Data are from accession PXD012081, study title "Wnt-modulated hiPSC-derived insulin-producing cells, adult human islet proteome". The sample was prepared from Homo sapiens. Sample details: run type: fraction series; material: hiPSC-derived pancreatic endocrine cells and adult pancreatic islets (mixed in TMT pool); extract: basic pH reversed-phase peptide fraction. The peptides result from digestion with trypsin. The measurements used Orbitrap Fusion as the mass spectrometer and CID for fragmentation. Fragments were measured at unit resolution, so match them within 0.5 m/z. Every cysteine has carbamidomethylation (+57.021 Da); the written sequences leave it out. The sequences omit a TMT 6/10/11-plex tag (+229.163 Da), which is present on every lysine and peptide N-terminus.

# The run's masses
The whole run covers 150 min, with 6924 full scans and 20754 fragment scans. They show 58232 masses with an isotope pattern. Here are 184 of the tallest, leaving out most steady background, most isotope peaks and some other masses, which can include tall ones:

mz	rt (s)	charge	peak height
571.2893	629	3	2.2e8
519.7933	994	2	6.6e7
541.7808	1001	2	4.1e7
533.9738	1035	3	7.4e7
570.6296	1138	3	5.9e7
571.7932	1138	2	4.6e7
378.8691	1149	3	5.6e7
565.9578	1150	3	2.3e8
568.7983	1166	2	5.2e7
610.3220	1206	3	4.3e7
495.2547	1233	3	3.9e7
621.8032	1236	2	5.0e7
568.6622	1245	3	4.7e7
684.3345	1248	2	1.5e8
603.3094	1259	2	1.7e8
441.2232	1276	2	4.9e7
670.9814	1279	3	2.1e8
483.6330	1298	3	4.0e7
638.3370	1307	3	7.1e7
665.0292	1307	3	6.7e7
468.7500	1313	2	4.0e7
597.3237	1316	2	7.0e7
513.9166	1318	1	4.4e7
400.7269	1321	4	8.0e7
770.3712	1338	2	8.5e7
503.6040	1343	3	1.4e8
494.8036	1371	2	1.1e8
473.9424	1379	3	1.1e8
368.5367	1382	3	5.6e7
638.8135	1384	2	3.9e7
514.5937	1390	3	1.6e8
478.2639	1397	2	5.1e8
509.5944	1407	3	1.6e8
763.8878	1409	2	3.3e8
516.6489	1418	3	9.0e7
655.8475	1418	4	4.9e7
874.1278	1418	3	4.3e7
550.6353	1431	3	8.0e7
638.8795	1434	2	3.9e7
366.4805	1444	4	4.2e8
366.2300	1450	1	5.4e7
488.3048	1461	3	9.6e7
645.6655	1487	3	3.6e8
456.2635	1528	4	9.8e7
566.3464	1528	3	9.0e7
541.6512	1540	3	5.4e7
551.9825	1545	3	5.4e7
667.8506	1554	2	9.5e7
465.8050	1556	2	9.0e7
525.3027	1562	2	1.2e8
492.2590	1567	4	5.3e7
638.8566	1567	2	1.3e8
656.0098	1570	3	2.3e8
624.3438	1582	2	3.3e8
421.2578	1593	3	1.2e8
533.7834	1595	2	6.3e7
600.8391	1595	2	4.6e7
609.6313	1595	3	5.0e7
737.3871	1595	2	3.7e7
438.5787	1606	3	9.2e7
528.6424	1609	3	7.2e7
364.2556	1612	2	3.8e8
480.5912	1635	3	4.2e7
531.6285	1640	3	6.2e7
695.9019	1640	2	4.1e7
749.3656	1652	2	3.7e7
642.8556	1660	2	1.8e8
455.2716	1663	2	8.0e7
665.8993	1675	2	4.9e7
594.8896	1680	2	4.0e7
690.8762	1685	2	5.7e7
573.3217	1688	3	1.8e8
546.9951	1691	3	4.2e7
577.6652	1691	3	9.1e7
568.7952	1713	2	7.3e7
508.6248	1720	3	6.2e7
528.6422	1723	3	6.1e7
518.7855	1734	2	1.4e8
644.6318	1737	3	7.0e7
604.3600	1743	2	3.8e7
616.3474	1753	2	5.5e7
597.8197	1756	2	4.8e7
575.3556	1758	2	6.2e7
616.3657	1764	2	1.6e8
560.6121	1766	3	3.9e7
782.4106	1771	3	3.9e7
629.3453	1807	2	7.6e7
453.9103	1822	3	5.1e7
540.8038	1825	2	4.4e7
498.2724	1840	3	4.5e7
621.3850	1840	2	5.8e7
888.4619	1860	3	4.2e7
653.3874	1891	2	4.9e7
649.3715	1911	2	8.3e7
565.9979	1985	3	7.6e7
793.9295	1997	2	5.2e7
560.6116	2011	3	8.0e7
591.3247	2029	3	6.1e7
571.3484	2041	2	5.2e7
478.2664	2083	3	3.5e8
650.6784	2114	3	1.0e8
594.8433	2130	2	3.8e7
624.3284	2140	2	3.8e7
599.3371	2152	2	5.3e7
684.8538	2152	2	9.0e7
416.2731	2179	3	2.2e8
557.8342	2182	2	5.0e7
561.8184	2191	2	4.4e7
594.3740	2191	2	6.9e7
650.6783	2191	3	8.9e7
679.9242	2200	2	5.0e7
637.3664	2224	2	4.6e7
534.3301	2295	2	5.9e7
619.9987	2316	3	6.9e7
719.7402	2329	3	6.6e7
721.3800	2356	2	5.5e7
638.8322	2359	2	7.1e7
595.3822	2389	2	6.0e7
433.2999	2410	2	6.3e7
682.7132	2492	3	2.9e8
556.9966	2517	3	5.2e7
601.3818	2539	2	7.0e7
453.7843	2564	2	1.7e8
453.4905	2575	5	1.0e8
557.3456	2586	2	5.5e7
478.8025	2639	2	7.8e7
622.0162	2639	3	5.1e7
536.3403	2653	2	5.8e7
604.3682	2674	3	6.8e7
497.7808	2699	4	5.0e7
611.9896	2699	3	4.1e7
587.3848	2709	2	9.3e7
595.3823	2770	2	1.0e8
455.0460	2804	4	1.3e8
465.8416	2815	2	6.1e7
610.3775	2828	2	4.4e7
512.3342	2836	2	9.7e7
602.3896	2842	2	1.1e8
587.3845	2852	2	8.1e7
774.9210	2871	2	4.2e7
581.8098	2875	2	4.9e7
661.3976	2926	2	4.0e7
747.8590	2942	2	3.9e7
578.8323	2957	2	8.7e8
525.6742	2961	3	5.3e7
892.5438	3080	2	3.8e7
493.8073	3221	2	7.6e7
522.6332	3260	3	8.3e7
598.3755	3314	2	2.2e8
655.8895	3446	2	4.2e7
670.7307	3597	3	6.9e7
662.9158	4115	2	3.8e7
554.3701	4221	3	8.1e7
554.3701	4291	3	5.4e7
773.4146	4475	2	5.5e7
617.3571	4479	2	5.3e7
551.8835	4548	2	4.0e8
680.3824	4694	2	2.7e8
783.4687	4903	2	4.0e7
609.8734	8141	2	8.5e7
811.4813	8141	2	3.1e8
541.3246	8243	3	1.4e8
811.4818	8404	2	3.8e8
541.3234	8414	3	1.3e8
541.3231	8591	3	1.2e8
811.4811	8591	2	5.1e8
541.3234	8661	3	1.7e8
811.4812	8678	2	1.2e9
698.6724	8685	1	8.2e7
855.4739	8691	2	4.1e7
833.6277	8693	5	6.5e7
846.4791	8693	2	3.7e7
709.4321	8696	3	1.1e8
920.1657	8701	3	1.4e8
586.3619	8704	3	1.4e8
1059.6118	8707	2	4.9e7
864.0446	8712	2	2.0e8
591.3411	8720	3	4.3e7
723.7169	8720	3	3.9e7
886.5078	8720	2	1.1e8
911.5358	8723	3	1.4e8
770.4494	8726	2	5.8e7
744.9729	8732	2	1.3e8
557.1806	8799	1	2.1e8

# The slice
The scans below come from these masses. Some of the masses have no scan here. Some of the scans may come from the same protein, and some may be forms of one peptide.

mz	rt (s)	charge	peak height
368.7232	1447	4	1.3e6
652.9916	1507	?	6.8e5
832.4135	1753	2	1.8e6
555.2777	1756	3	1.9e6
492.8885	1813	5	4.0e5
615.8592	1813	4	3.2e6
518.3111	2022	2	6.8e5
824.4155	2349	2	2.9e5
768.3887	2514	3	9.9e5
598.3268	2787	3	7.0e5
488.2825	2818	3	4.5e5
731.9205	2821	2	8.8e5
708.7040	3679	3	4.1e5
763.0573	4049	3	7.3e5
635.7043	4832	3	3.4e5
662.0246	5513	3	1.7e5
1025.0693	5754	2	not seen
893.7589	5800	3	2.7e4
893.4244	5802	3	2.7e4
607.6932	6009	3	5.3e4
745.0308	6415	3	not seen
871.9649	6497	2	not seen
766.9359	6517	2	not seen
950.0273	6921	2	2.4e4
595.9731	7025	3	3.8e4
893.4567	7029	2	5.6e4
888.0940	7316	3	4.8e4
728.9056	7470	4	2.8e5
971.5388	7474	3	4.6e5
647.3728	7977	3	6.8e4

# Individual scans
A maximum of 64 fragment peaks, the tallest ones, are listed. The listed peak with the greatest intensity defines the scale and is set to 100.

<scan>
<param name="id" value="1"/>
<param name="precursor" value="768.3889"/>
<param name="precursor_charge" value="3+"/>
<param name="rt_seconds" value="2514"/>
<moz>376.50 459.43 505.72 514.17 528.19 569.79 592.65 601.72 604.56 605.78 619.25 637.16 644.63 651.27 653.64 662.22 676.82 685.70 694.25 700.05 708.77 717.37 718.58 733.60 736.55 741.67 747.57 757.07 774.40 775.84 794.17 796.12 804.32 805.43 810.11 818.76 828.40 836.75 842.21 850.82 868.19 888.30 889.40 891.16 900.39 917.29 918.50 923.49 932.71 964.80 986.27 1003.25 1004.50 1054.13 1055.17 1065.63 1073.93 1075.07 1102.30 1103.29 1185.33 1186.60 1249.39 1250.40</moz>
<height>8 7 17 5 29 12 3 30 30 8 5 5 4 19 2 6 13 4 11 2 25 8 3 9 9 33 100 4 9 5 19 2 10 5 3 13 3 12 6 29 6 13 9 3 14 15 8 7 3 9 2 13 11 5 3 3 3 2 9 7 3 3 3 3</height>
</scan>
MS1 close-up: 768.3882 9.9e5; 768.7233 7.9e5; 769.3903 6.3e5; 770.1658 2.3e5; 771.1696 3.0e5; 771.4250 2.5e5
Best match: NDANCIHM[Oxidation]VDNGIVEK (99%)
Interpreted peaks: y11-18^2+ or y11-17^2+ = 741.67, b8^2+ = 601.72, b13^2+ = 850.82, b7^2+ = 528.19, b10^2+ = 708.77, b9^2+ = 651.27, b12^2+ = 794.17, b6 = 917.29, b6-17 or b14^2+ = 900.39, y7 = 1003.25, y6 = 888.30, y10^2+ = 694.25, b5 = 804.32, b15^2+ = 964.80, y8 = 1102.30, y6 iso1 = 889.40, y5 = 774.40, y4 = 717.37, y8 iso1 = 1103.29, b5 iso1 = 805.43

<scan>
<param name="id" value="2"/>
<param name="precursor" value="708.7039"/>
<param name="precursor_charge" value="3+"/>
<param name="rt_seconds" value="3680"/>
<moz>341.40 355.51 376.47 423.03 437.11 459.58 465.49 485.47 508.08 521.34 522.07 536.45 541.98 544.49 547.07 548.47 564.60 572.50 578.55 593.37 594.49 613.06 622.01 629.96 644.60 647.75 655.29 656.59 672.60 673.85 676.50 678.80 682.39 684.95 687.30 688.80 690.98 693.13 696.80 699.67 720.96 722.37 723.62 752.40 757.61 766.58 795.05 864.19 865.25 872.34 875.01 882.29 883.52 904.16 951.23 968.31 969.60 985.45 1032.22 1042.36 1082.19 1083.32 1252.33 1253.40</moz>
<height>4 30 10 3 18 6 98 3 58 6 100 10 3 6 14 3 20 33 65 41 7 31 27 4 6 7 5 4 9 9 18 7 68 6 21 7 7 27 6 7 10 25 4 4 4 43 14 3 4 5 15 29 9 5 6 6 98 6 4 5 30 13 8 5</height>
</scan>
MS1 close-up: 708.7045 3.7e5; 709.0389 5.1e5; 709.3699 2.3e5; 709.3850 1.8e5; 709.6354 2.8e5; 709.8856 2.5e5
Best match: ATGLHYGIISCEGCK (99%)
Interpreted peaks: b8^2+ = 522.07, b7^2+ = 465.49, y6 = 969.60, b9^2+ = 578.55, b12^2+ = 766.58, y3 = 593.37, b4 = 572.50, b10-18^2+ = 613.06, b5^2+ = 355.51, y5 = 882.29, b10^2+ = 622.01, b11-18^2+ = 693.13, y4 = 722.37, b6^2+ = 437.11, b14^2+ = 875.01, b13^2+ = 795.05, y2 = 536.45, y1 = 376.47, y3 iso1 = 594.49, b6 = 872.34, y7^2+ = 541.98, y6^2+ = 485.47

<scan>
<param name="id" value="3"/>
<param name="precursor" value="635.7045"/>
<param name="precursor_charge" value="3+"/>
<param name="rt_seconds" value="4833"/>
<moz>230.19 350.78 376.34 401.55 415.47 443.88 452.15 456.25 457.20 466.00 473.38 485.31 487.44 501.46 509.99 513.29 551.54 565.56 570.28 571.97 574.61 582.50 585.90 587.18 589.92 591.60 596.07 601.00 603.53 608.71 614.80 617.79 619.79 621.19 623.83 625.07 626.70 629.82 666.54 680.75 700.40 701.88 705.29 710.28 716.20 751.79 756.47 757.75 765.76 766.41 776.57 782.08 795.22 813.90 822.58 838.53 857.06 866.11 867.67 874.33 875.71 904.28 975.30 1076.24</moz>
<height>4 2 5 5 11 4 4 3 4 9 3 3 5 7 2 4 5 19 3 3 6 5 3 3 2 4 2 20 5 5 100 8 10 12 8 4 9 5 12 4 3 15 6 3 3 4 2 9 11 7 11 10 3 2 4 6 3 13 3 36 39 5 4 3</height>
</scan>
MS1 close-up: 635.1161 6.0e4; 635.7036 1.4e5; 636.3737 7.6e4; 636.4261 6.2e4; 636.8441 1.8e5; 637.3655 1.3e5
Best match: IKETAQAMAQLSR (99%)
Interpreted peaks: b7^2+ = 601.00, b6^2+ = 565.56, b9^2+ = 701.88, b12^2+ = 866.11, b8^2+ = 666.54, b3^2+ = 415.47, y7 = 776.57, y12^2+ = 782.08, b4^2+ = 466.00, y11^2+ = 603.53, b11^2+ = 822.58

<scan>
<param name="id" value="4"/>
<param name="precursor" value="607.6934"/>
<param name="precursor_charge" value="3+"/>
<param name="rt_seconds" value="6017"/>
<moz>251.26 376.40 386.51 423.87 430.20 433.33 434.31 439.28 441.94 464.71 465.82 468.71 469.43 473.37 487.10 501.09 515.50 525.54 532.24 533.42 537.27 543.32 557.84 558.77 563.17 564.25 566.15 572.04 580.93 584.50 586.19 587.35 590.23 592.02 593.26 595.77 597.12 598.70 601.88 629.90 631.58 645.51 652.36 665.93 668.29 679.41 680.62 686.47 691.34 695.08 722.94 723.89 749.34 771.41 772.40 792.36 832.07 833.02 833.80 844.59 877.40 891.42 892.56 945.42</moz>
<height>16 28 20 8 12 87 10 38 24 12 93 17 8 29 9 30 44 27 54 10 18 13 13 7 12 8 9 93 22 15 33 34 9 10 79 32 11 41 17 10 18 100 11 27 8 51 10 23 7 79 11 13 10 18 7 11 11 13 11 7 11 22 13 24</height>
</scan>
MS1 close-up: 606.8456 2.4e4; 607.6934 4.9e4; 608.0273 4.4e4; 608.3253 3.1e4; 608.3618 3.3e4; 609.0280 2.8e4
Best match: RN[Deamidated]SLGGDVLFVGK (90%)
Interpreted peaks: b10^2+ = 645.51, b7^2+ = 465.82, b9^2+ = 572.04, y2 = 433.33, b11^2+ = 695.08, y3 or y8^2+ = 532.24, y4 = 679.41, b8^2+ = 515.50, b2 = 501.09, a2 = 473.37, y1 = 376.40, y6 = 891.42, parent-18^3+ = 601.88, b2^2+ = 251.26, y6 iso1 = 892.56, y5 = 792.36, y2 iso1 = 434.31

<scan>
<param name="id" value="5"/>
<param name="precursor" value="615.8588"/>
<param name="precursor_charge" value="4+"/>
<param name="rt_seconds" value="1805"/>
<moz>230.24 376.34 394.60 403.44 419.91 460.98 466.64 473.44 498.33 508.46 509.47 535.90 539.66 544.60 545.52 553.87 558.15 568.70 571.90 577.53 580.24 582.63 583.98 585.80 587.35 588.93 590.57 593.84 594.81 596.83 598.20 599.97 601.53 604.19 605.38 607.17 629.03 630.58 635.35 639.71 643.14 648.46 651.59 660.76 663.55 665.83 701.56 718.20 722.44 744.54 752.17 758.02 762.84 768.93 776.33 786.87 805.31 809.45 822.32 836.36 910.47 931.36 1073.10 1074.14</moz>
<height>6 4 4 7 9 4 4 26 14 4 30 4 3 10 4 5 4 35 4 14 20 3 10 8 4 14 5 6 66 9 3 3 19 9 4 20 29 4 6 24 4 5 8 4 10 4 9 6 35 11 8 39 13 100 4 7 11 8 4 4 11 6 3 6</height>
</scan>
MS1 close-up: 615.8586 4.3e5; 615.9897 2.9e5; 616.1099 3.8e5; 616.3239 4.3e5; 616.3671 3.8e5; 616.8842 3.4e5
Best match: EGEKDAAAAKEEAPK (99%)
Interpreted peaks: y10^2+ = 722.44, b5^2+ = 509.47, y2 = 473.44, y12^3+ or b12^3+ = 639.71, b7^2+ or y6^2+ = 580.24, y3 or b6^2+ = 544.60, b13^3+ = 663.55, y14^3+ = 701.56, b11^3+ = 596.83, y8^2+ or b9^2+ = 651.59, y1 = 376.34

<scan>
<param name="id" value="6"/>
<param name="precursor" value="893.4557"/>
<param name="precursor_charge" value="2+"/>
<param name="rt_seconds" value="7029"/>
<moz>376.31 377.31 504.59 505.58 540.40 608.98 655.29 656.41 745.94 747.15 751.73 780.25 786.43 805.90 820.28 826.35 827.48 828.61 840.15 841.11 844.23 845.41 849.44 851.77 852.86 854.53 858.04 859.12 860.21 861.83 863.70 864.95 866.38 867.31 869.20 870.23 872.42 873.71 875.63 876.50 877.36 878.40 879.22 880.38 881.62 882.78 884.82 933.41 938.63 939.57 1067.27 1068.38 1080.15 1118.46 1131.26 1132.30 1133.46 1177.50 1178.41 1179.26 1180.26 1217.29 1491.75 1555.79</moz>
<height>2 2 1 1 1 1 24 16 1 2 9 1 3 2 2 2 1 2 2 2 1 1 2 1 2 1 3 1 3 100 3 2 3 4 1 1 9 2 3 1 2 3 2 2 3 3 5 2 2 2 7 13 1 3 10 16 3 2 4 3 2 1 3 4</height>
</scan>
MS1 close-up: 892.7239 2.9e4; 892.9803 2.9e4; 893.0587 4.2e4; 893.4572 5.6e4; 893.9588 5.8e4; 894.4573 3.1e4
Best match: FYDPTAGVVM[Oxidation]LDGR (90%)
Interpreted peaks: b3 = 655.29, y11 = 1131.26

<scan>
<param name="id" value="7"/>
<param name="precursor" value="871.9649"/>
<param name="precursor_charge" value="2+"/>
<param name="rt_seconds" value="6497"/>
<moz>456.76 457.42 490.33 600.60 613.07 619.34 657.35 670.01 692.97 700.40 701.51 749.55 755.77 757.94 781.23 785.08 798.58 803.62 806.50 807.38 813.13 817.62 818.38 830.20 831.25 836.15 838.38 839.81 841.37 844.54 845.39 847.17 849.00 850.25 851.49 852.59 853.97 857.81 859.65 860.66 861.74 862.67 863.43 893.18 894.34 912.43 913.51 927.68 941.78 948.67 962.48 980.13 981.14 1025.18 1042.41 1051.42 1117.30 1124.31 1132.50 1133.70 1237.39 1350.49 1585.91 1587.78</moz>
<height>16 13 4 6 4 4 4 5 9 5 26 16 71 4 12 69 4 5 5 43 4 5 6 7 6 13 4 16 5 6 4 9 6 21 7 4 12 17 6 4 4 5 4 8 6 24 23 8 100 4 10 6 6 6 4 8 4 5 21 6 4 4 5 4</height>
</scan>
Best match: YICDLMVENK (90%)
Interpreted peaks: y4-17 = 701.51, b4 = 781.23, y6 = 962.48, y4-18 = 700.40, y2 = 490.33, y3 = 619.34

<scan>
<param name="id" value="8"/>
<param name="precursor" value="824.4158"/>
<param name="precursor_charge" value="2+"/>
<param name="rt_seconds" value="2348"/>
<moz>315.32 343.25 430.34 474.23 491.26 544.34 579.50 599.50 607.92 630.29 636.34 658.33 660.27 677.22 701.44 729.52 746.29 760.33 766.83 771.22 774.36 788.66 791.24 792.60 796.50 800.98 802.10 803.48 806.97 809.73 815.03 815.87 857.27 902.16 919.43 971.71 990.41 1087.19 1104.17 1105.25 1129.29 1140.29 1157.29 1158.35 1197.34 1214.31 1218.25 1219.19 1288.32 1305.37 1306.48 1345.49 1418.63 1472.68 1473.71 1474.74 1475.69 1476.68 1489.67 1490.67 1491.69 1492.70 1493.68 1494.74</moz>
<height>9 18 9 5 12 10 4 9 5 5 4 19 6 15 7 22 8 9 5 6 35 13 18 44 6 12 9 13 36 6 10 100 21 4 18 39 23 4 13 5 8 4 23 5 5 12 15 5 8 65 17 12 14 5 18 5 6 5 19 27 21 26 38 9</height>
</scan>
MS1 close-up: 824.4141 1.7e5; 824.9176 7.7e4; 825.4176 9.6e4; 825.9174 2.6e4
Best match: LSNNAQNWGMQR (99%)
Interpreted peaks: y11 = 1305.37, b7 = 971.71, y6-17 = 774.36, b8 = 1157.29, y8 = 990.41, b5 = 729.52, b6 = 857.27, b4 = 658.33, y7 = 919.43, b11 = 1473.71, y6 = 791.24, b1 = 343.25, y11 iso1 = 1306.48, y10 = 1218.25, y5 = 677.22, b9 = 1214.31, y4 = 491.26, b10 = 1345.49, b3 = 544.34, a1 = 315.32, b2 = 430.34, a5 = 701.44, y5-17 = 660.27, b11 iso1 = 1474.74, b8 iso1 = 1158.35, a4 = 630.29, y4-17 = 474.23, y10 iso1 = 1219.19, b9-17 = 1197.34

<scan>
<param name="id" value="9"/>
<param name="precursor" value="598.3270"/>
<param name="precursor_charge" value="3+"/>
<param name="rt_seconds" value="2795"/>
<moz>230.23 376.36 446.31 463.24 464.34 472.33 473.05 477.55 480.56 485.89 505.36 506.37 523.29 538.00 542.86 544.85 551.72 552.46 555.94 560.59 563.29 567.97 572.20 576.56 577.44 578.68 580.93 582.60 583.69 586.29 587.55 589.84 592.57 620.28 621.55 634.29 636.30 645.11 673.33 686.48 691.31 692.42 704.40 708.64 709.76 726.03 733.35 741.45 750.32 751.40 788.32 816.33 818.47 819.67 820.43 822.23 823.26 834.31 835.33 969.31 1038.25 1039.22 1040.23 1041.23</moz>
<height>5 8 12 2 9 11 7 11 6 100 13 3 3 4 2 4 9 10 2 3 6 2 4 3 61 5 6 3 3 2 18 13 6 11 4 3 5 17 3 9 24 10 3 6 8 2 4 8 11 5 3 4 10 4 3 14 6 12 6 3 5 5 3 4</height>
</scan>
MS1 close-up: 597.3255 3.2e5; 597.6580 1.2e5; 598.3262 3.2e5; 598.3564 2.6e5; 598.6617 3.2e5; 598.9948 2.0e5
Best match: LIYNTHMADEK (99%)
Interpreted peaks: b6^2+ = 485.89, y4 = 691.31, b8^2+ or y8^2+ = 587.55, b9^2+ = 645.11, y5 = 822.23, y2 = 505.36, b5 = 834.31, y3 = 620.28, y4 iso1 = 692.42, b7^2+ = 551.72, y1 = 376.36, y5 iso1 = 823.26, b5 iso1 = 835.33, b4 = 733.35, y2 iso1 = 506.37, y4-18 = 673.33, y10^2+ = 726.03

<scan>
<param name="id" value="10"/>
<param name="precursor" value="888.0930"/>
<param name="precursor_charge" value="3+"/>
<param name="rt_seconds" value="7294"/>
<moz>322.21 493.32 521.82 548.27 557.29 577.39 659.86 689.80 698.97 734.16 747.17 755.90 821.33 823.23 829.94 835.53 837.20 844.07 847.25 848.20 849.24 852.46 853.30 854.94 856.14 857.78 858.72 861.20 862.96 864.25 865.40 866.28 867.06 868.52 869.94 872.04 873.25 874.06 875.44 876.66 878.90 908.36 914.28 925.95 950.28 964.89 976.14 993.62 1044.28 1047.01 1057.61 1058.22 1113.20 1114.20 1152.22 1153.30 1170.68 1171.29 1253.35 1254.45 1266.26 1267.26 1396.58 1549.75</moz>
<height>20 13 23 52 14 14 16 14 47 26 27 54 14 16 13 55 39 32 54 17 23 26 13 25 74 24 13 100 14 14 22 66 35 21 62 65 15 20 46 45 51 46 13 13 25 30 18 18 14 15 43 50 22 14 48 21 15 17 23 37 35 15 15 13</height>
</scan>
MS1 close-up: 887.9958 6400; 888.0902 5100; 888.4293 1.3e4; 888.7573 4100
Best match: IYAMEISDNPGEHELGEPEFR (99%)
Interpreted peaks: y13^2+ = 755.90, y7 = 847.25, y4 = 548.27, b17^2+ = 1058.22, b8 = 1152.22, y12^2+ = 698.97, b14^2+ = 908.36, b5 = 837.20, b9 = 1266.26, b13^2+ = 844.07, b15^2+ = 964.89, y6 = 734.16, b6 = 950.28, y9 = 1113.20, b8 iso1 = 1153.30, y2 = 322.21, b16^2+ = 993.62, y8 = 976.14, y7 iso1 = 848.20, b19^2+ = 1171.29, y12 = 1396.58, b9 iso1 = 1267.26, y12-18^2+ or y18-18^3+ = 689.80, y9^2+ = 557.29, y9 iso1 = 1114.20, b12 = 1549.75

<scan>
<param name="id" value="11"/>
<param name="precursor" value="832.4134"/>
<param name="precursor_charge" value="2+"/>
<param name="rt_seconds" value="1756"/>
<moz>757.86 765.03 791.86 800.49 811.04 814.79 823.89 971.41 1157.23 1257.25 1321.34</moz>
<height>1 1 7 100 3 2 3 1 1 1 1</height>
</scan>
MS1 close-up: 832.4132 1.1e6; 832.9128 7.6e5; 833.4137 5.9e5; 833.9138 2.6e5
Best match: LSNNAQNWGM[Oxidation]QR (90%)
Interpreted peaks: b7 = 971.41

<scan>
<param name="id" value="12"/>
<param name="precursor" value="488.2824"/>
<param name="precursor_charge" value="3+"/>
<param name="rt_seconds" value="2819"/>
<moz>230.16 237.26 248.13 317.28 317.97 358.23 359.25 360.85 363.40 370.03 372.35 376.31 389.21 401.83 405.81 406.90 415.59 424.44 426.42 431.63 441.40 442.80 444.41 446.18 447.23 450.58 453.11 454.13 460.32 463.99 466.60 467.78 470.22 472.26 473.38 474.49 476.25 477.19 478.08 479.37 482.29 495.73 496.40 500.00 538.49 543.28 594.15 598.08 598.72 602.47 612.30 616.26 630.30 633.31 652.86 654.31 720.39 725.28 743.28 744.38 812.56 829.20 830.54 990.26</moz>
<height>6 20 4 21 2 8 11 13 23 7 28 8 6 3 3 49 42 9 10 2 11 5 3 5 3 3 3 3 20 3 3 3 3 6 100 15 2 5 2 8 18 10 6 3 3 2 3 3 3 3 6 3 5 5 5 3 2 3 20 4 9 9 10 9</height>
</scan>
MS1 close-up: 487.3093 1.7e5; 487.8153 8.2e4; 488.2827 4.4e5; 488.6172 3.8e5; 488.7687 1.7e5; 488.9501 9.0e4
Best match: ALESLSCPK (99%)
Interpreted peaks: y2 = 473.38, b6-18^2+ = 406.90, b6^2+ = 415.59, b5^2+ = 372.35, b5-18^2+ = 363.40, y3^2+ = 317.28, y2^2+ = 237.26, parent-18^3+ = 482.29, y2 iso1 = 474.49, y4^2+ = 360.85, y1-17 = 359.25, b7^2+ = 495.73, b6 = 830.54, b6-18 = 812.56, y1 = 376.31, b4 = 630.30, y3 = 633.31, b3 = 543.28, y4 = 720.39

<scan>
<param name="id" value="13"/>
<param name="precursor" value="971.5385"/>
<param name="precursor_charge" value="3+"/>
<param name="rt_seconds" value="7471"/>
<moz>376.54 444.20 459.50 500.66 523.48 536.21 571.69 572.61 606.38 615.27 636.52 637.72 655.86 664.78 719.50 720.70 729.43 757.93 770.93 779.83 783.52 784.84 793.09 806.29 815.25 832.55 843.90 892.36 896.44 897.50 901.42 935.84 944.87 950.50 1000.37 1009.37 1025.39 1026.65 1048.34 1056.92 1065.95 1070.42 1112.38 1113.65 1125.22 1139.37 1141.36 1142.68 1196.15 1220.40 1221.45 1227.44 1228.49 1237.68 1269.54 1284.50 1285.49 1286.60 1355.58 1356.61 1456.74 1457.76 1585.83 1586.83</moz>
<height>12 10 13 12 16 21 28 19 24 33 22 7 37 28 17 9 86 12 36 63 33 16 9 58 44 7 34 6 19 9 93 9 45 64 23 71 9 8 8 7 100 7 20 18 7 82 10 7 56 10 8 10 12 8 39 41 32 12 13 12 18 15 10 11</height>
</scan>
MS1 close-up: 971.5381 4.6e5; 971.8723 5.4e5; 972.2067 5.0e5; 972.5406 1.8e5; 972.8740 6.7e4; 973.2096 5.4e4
Best match: KNGQLAASVETAGDSELFLM[Oxidation]K (99%)
Interpreted peaks: b17^2+ = 1065.95, b14^2+ = 901.42, b18^2+ = 1139.37, b16^2+ = 1009.37, b11^2+ = 779.83, b12-18^2+ = 806.29, b19^2+ = 1196.15, b15^2+ = 944.87, b12^2+ = 815.25, y9 = 1284.50, b20^2+ = 1269.54, b13^2+ = 843.90, y4 = 783.52, b8^2+ = 615.27, y9 iso1 = 1285.49, b9^2+ = 664.78, b7^2+ = 571.69, y3 = 636.52, b6^2+ = 536.21, y5 = 896.44, y11 = 1456.74, y2 = 523.48, y11 iso1 = 1457.76, y10 = 1355.58, y10 iso1 = 1356.61, b5^2+ = 500.66, y1 = 376.54, y12 iso1 = 1586.83, y12 = 1585.83, b4^2+ = 444.20, y5 iso1 = 897.50, y6 = 1025.39, b15-18^2+ = 935.84, y3 iso1 = 637.72, b6 = 1070.42

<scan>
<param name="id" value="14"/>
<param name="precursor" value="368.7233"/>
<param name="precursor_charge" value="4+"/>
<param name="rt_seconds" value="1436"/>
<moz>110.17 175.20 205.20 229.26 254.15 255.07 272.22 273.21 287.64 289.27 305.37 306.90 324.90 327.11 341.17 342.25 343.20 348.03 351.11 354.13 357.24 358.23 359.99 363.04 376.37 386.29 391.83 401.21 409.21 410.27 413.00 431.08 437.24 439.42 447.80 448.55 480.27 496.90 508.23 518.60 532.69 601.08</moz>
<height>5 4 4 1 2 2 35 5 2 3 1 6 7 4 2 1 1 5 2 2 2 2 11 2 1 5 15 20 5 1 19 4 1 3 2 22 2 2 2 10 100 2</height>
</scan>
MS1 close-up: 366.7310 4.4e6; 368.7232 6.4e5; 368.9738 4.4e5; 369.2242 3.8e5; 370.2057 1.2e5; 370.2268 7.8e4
Best match: LLRPDAPAHPR (99%)
Interpreted peaks: b8^2+ = 532.69, y2 = 272.22, b6^2+ = 448.55, b9^3+ = 401.21, b5^2+ = 413.00, y6^2+ = 324.90, b3^2+ = 306.90, y3 = 409.21, immonium H = 110.17, y1 = 175.20, y8^2+ = 431.08, y3^2+ = 205.20, y5^2+ = 289.27, b7^2+ = 496.90, y3 iso1 = 410.27

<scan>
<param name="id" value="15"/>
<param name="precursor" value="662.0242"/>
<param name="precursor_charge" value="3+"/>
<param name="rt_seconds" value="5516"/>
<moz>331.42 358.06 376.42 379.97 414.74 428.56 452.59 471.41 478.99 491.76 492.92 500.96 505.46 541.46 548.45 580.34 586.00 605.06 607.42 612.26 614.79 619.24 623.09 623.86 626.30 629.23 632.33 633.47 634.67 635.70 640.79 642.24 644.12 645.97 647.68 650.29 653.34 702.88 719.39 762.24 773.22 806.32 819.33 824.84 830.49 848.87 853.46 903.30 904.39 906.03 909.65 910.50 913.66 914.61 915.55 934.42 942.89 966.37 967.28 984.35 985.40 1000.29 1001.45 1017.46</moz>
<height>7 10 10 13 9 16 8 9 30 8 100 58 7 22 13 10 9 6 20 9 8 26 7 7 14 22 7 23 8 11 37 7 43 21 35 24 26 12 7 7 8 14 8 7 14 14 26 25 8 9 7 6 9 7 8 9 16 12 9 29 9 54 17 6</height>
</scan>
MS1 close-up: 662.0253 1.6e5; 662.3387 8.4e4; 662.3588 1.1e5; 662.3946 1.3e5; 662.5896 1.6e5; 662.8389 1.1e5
Best match: RFQPPEPPSSWTGIR (99%)
Interpreted peaks: b6^2+ = 492.92, y9^2+ = 500.96, y9 = 1000.29, b6 = 984.35, y8 = 903.30, b9^2+ = 633.47, b7^2+ = 541.46, y9 iso1 = 1001.45, b13^2+ = 848.87, y7 = 806.32, b6-18 = 966.37, a1 = 358.06, b6 iso1 = 985.40, b6-18 iso1 = 967.28, y8^2+ = 452.59, y8 iso1 = 904.39, y5 = 632.33, y6 = 719.39

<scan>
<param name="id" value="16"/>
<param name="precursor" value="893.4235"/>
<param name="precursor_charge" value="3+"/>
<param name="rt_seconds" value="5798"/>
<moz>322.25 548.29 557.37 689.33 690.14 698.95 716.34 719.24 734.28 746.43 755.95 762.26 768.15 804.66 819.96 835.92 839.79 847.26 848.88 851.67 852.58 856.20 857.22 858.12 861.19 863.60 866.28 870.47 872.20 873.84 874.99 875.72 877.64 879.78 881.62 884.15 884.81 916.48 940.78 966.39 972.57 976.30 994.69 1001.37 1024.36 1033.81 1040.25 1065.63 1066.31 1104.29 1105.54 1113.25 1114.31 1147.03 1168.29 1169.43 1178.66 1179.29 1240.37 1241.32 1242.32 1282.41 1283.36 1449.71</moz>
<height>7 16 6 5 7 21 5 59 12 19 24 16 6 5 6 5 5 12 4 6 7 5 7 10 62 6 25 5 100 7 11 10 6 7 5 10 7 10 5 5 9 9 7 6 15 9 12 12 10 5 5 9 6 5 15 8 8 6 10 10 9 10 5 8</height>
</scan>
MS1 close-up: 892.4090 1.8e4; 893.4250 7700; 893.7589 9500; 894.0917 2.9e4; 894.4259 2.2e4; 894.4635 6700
Relative to scan 10, this peptide measures about 15.99 Da heavier. Recurring here: scan 10's y4, y6, y7, y8, y9, y9^2+, y12^2+ and y13^2+. Shifted by that mass, divided by the ion's charge: scan 10's b6 to 966.39, b9 to 1282.41, b13^2+ to 851.67, b14^2+ to 916.48, b16^2+ to 1001.37.
Best match: IYAM[Oxidation]EISDNPGEHELGEPEFR (99%)
Interpreted peaks: b11^2+ = 719.24, y13^2+ = 755.95, y12^2+ = 698.95, y4 = 548.29, b8 or y20^2+ = 1168.29, y6 = 734.28, b17^2+ = 1065.63, y7 = 847.26, b14^2+ = 916.48, b9 = 1282.41, y8 = 976.30, y9 = 1113.25, y2 = 322.25, b13^2+ = 851.67, b16^2+ = 1001.37, y9^2+ = 557.37, y6-18 = 716.34, b6 = 966.39, b9 iso1 = 1283.36

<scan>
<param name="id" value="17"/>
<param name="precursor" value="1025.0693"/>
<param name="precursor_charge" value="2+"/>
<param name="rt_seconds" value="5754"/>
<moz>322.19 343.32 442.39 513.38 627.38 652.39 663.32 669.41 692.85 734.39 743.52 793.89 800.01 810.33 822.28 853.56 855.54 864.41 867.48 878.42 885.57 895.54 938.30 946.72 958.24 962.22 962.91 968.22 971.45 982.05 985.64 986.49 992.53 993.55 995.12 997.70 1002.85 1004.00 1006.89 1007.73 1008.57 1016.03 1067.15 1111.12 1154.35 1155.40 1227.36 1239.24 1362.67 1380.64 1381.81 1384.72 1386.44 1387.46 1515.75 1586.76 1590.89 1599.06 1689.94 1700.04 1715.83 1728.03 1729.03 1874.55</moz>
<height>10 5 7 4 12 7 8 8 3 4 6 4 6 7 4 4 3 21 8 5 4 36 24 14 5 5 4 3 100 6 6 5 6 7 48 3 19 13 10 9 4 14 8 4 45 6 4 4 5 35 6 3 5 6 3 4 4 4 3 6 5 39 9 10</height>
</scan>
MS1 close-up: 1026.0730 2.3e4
Best match: LVARPEPATGYTLEFR (99%)
Interpreted peaks: y10 = 1154.35, b14 = 1728.03, b6 = 895.54, y12 = 1380.64, b15^2+ = 938.30, b14^2+ = 864.41, parent-18^2+ = 1016.03, y2 = 322.19, b14 iso1 = 1729.03, b4 = 669.41, a6 or y7-18 = 867.48, b2 = 442.39, y6-18 = 810.33, b4-17 = 652.39, b7 = 992.53, y12 iso1 = 1381.81, y10 iso1 = 1155.40, y12-18 = 1362.67, b6-17 = 878.42, b1 = 343.32, b3 = 513.38, y7 = 885.57, b13 = 1599.06, y14-17 = 1590.89, y15-17 = 1689.94, b11 = 1384.72

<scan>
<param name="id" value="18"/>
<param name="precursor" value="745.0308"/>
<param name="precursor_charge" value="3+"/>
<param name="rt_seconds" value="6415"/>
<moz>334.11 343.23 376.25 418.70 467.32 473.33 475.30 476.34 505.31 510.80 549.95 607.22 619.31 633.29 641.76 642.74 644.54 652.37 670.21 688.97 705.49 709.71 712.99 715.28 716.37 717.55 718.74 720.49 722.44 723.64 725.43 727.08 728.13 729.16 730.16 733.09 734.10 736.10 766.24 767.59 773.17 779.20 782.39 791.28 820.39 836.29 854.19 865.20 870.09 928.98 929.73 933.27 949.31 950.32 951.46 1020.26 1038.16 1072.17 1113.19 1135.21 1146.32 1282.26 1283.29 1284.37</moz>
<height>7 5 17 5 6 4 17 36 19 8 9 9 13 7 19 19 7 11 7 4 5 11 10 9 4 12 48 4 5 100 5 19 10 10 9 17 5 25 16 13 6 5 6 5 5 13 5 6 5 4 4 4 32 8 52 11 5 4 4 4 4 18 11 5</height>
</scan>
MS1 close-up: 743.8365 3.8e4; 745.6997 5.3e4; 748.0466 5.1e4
Best match: ASDFEGIADM[Oxidation]PSDFEK (99%)
Interpreted peaks: y6 = 951.46, y11-18^2+ = 718.74, y6^2+ = 476.34, b7 = 949.31, y2 = 505.31, b10^2+ = 641.76, a3 or b7^2+ = 475.30, y1 = 376.25, y4 = 767.59, b6 = 836.29, y3 = 652.37, b8 = 1020.26, y8^2+ = 607.22, y7^2+ = 549.95, b8^2+ = 510.80, b7 iso1 = 950.32, b13-18^2+ = 782.39, b13^2+ = 791.28, b5 = 779.20

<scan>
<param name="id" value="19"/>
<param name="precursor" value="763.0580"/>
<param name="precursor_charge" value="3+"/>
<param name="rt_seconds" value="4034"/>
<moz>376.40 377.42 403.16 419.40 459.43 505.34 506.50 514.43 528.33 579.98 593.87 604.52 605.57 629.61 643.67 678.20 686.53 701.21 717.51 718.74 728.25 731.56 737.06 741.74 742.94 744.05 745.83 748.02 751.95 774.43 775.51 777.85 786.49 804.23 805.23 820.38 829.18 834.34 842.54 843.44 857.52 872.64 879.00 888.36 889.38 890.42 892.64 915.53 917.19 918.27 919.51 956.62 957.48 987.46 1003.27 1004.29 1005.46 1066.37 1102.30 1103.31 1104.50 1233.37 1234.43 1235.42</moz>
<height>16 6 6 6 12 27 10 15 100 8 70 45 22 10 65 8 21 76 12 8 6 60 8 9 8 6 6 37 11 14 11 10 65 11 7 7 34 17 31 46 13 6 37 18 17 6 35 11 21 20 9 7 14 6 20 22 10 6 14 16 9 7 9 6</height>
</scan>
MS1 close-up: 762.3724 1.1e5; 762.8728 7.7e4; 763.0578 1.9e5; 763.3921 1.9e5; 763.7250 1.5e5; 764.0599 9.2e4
Against scan 1, the neutral mass is about 15.99 Da lighter. The peaks in common include scan 1's b5, b6, y4, y5, y6 and y7. Moved by the same mass, divided by the ion's charge: scan 1's b13^2+ to 842.54, b15^2+ to 956.62.
Best match: NDANCIHMVDNGIVEK (99%)
Interpreted peaks: y3 = 604.52, b13^2+ = 842.54, y2 = 505.34, y3 iso1 = 605.57, b6 = 917.19, y7 = 1003.27, y6 = 888.36, y1 = 376.40, y5 = 774.43, y4 = 717.51, b5 = 804.23, y2 iso1 = 506.50, b15^2+ = 956.62, y1 iso1 = 377.42

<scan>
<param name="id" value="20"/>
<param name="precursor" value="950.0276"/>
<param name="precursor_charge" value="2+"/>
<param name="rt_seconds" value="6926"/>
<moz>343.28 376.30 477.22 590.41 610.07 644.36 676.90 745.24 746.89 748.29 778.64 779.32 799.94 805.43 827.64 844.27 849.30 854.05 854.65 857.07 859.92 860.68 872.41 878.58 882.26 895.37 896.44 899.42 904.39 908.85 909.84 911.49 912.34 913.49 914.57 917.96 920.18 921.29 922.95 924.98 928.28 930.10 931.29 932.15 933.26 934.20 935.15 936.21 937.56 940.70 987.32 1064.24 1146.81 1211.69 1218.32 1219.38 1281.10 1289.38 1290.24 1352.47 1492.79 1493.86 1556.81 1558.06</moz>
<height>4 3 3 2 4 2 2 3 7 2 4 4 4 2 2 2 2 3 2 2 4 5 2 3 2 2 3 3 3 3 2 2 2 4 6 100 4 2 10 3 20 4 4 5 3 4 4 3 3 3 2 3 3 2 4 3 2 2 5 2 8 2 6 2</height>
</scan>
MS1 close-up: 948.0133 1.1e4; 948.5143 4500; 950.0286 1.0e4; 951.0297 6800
Best match: LPM[Oxidation]TFQSCVITK (90%)
Interpreted peaks: y11 = 1556.81, b1 = 343.28, y1 = 376.30, y2 = 477.22, y8 = 1211.69, y3 = 590.41

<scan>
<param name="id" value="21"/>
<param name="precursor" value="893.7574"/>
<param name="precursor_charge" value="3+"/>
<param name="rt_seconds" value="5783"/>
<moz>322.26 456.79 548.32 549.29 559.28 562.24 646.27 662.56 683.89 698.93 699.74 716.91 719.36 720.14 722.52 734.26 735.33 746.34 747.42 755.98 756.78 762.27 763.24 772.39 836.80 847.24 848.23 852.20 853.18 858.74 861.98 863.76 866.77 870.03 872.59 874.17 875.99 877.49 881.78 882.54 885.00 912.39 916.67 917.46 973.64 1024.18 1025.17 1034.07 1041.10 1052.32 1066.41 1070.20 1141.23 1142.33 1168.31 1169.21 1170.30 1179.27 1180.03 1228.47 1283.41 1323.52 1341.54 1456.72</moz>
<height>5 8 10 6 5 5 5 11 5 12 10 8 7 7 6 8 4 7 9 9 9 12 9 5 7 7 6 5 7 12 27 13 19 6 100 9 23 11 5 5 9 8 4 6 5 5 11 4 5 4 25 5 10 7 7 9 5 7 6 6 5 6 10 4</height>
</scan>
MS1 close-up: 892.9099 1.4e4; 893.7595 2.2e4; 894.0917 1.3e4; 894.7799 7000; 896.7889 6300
Relative to scan 16, the neutral mass is about 1.00 Da heavier. The peaks in common include scan 16's y2, y4, y6, y7 and y12^2+.
Best match: IYAM[Oxidation]EISDN[Deamidated]PGEHELGEPEFR (75%); IYAM[Oxidation]EISDNPGEHELGEPEFR via the M+1 peak (10%)
Interpreted peaks, assuming the first: b17^2+ = 1066.41, y12^2+ = 698.93, y4 = 548.32, y20^2+ = 1169.21, y13-18^2+ = 747.42, y6 = 734.26, y7 = 847.24, y2 = 322.26, b9 = 1283.41, b3-18 = 559.28, b15^2+ = 973.64, y6 iso1 = 735.33

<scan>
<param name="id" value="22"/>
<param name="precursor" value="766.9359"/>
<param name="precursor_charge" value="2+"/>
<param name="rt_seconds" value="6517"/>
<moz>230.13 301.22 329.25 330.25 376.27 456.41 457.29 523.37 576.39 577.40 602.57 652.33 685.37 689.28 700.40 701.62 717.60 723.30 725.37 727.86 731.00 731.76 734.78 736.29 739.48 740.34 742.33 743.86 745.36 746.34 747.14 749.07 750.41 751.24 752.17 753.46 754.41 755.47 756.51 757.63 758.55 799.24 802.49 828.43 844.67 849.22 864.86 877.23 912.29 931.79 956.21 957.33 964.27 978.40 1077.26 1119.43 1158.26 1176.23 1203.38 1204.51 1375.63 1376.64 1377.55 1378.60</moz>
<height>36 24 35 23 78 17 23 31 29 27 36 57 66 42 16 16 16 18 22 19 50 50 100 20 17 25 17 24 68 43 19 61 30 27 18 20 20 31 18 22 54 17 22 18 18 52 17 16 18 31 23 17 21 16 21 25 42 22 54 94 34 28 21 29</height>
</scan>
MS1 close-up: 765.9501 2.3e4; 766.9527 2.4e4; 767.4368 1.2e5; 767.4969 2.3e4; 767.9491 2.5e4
Best match: ALFQIEQGIER (50%)
Interpreted peaks: y5 = 602.57, b6 = 931.79, b1 = 301.22, y7 = 844.67, y4-18 = 456.41

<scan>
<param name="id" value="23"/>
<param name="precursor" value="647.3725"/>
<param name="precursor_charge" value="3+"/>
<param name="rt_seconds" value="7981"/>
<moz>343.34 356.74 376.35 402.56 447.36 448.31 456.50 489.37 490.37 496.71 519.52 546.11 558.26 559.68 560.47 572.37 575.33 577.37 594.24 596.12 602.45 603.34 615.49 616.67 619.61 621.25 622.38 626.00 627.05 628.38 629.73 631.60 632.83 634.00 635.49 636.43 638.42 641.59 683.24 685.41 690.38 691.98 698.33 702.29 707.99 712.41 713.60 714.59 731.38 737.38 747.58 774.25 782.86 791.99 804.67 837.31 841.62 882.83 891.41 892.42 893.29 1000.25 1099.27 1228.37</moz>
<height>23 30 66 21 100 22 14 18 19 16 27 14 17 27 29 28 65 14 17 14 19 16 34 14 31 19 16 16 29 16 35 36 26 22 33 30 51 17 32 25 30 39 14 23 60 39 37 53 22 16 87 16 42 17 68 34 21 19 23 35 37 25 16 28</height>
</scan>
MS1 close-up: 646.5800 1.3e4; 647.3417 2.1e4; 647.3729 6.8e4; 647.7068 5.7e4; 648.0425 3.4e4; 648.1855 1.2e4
Best match: AYILFYVEHQAK (99%)
Interpreted peaks: y2 = 447.36, b10^2+ = 747.58, y1 = 376.35, y3 = 575.33, b11^2+ = 782.86, y4 = 712.41, b5 = 837.31, b9^2+ = 683.24, b4 = 690.38, y4^2+ = 356.74, y2 iso1 = 448.31, y5 = 841.62, parent-18^3+ = 641.59, y3-17 = 558.26, y8^2+ = 626.00, b3 = 577.37

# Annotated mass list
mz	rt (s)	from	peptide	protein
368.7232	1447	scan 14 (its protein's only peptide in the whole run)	LLRPDAPAHPR	CFC1B (or a close relative) (rests on one peptide)
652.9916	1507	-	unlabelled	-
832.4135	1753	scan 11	LSNNAQNWGM[Oxidation]QR	PAPSS1
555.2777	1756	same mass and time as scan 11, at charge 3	LSNNAQNWGM[Oxidation]QR	PAPSS1
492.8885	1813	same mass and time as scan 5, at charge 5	EGEKDAAAAKEEAPK	BASP1
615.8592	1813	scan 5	EGEKDAAAAKEEAPK	BASP1
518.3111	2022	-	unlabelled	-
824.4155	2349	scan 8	LSNNAQNWGMQR	PAPSS1
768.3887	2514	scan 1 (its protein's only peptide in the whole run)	NDANCIHM[Oxidation]VDNGIVEK	RAP1GDS1 (rests on one peptide)
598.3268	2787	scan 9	LIYNTHMADEK	CKAP5
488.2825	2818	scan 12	ALESLSCPK	H6PD
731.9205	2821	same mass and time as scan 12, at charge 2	ALESLSCPK	H6PD
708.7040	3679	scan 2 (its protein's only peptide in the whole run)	ATGLHYGIISCEGCK	NR6A1 (rests on one peptide)
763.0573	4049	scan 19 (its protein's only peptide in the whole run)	NDANCIHMVDNGIVEK	RAP1GDS1 (rests on one peptide)
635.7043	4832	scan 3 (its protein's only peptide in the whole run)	IKETAQAMAQLSR	EXT2 (rests on one peptide)
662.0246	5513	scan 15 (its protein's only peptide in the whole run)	RFQPPEPPSSWTGIR	NLGN4X (rests on one peptide)
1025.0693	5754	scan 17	LVARPEPATGYTLEFR	FSCN1
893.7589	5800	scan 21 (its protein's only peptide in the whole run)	IYAM[Oxidation]EISDN[Deamidated]PGEHELGEPEFR (uncertain)	AEBP1 (rests on one peptide)
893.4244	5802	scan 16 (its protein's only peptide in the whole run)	IYAM[Oxidation]EISDNPGEHELGEPEFR	AEBP1 (rests on one peptide)
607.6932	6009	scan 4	RN[Deamidated]SLGGDVLFVGK	XRN2
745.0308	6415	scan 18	ASDFEGIADM[Oxidation]PSDFEK	XRN2
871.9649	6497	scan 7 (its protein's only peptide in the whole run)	YICDLMVENK	MTMR14 (rests on one peptide)
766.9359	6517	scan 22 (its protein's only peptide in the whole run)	ALFQIEQGIER (only a guess)	BAZ1A, if the peptide is right (rests on one peptide)
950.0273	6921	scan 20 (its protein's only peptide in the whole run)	LPM[Oxidation]TFQSCVITK	THSD7A (rests on one peptide)
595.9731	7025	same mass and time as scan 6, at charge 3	FYDPTAGVVM[Oxidation]LDGR	ABCB8
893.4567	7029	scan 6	FYDPTAGVVM[Oxidation]LDGR	ABCB8
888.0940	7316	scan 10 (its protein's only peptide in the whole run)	IYAMEISDNPGEHELGEPEFR	AEBP1 (rests on one peptide)
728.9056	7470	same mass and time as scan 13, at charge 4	KNGQLAASVETAGDSELFLM[Oxidation]K	FSCN1
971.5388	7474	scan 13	KNGQLAASVETAGDSELFLM[Oxidation]K	FSCN1
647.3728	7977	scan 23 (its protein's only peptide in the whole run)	AYILFYVEHQAK	USP3 (rests on one peptide)

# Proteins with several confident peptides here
- Scans 4 and 18: 2 peptides of 5'-3' exoribonuclease 2 (XRN2, Q9H0D6). These scans cover residues 572-587 and 676-688 of its 950 residues.
- Scans 13 and 17: 2 peptides of Fascin (FSCN1, Q16658). These scans cover residues 202-217 and 359-379 of its 493 residues.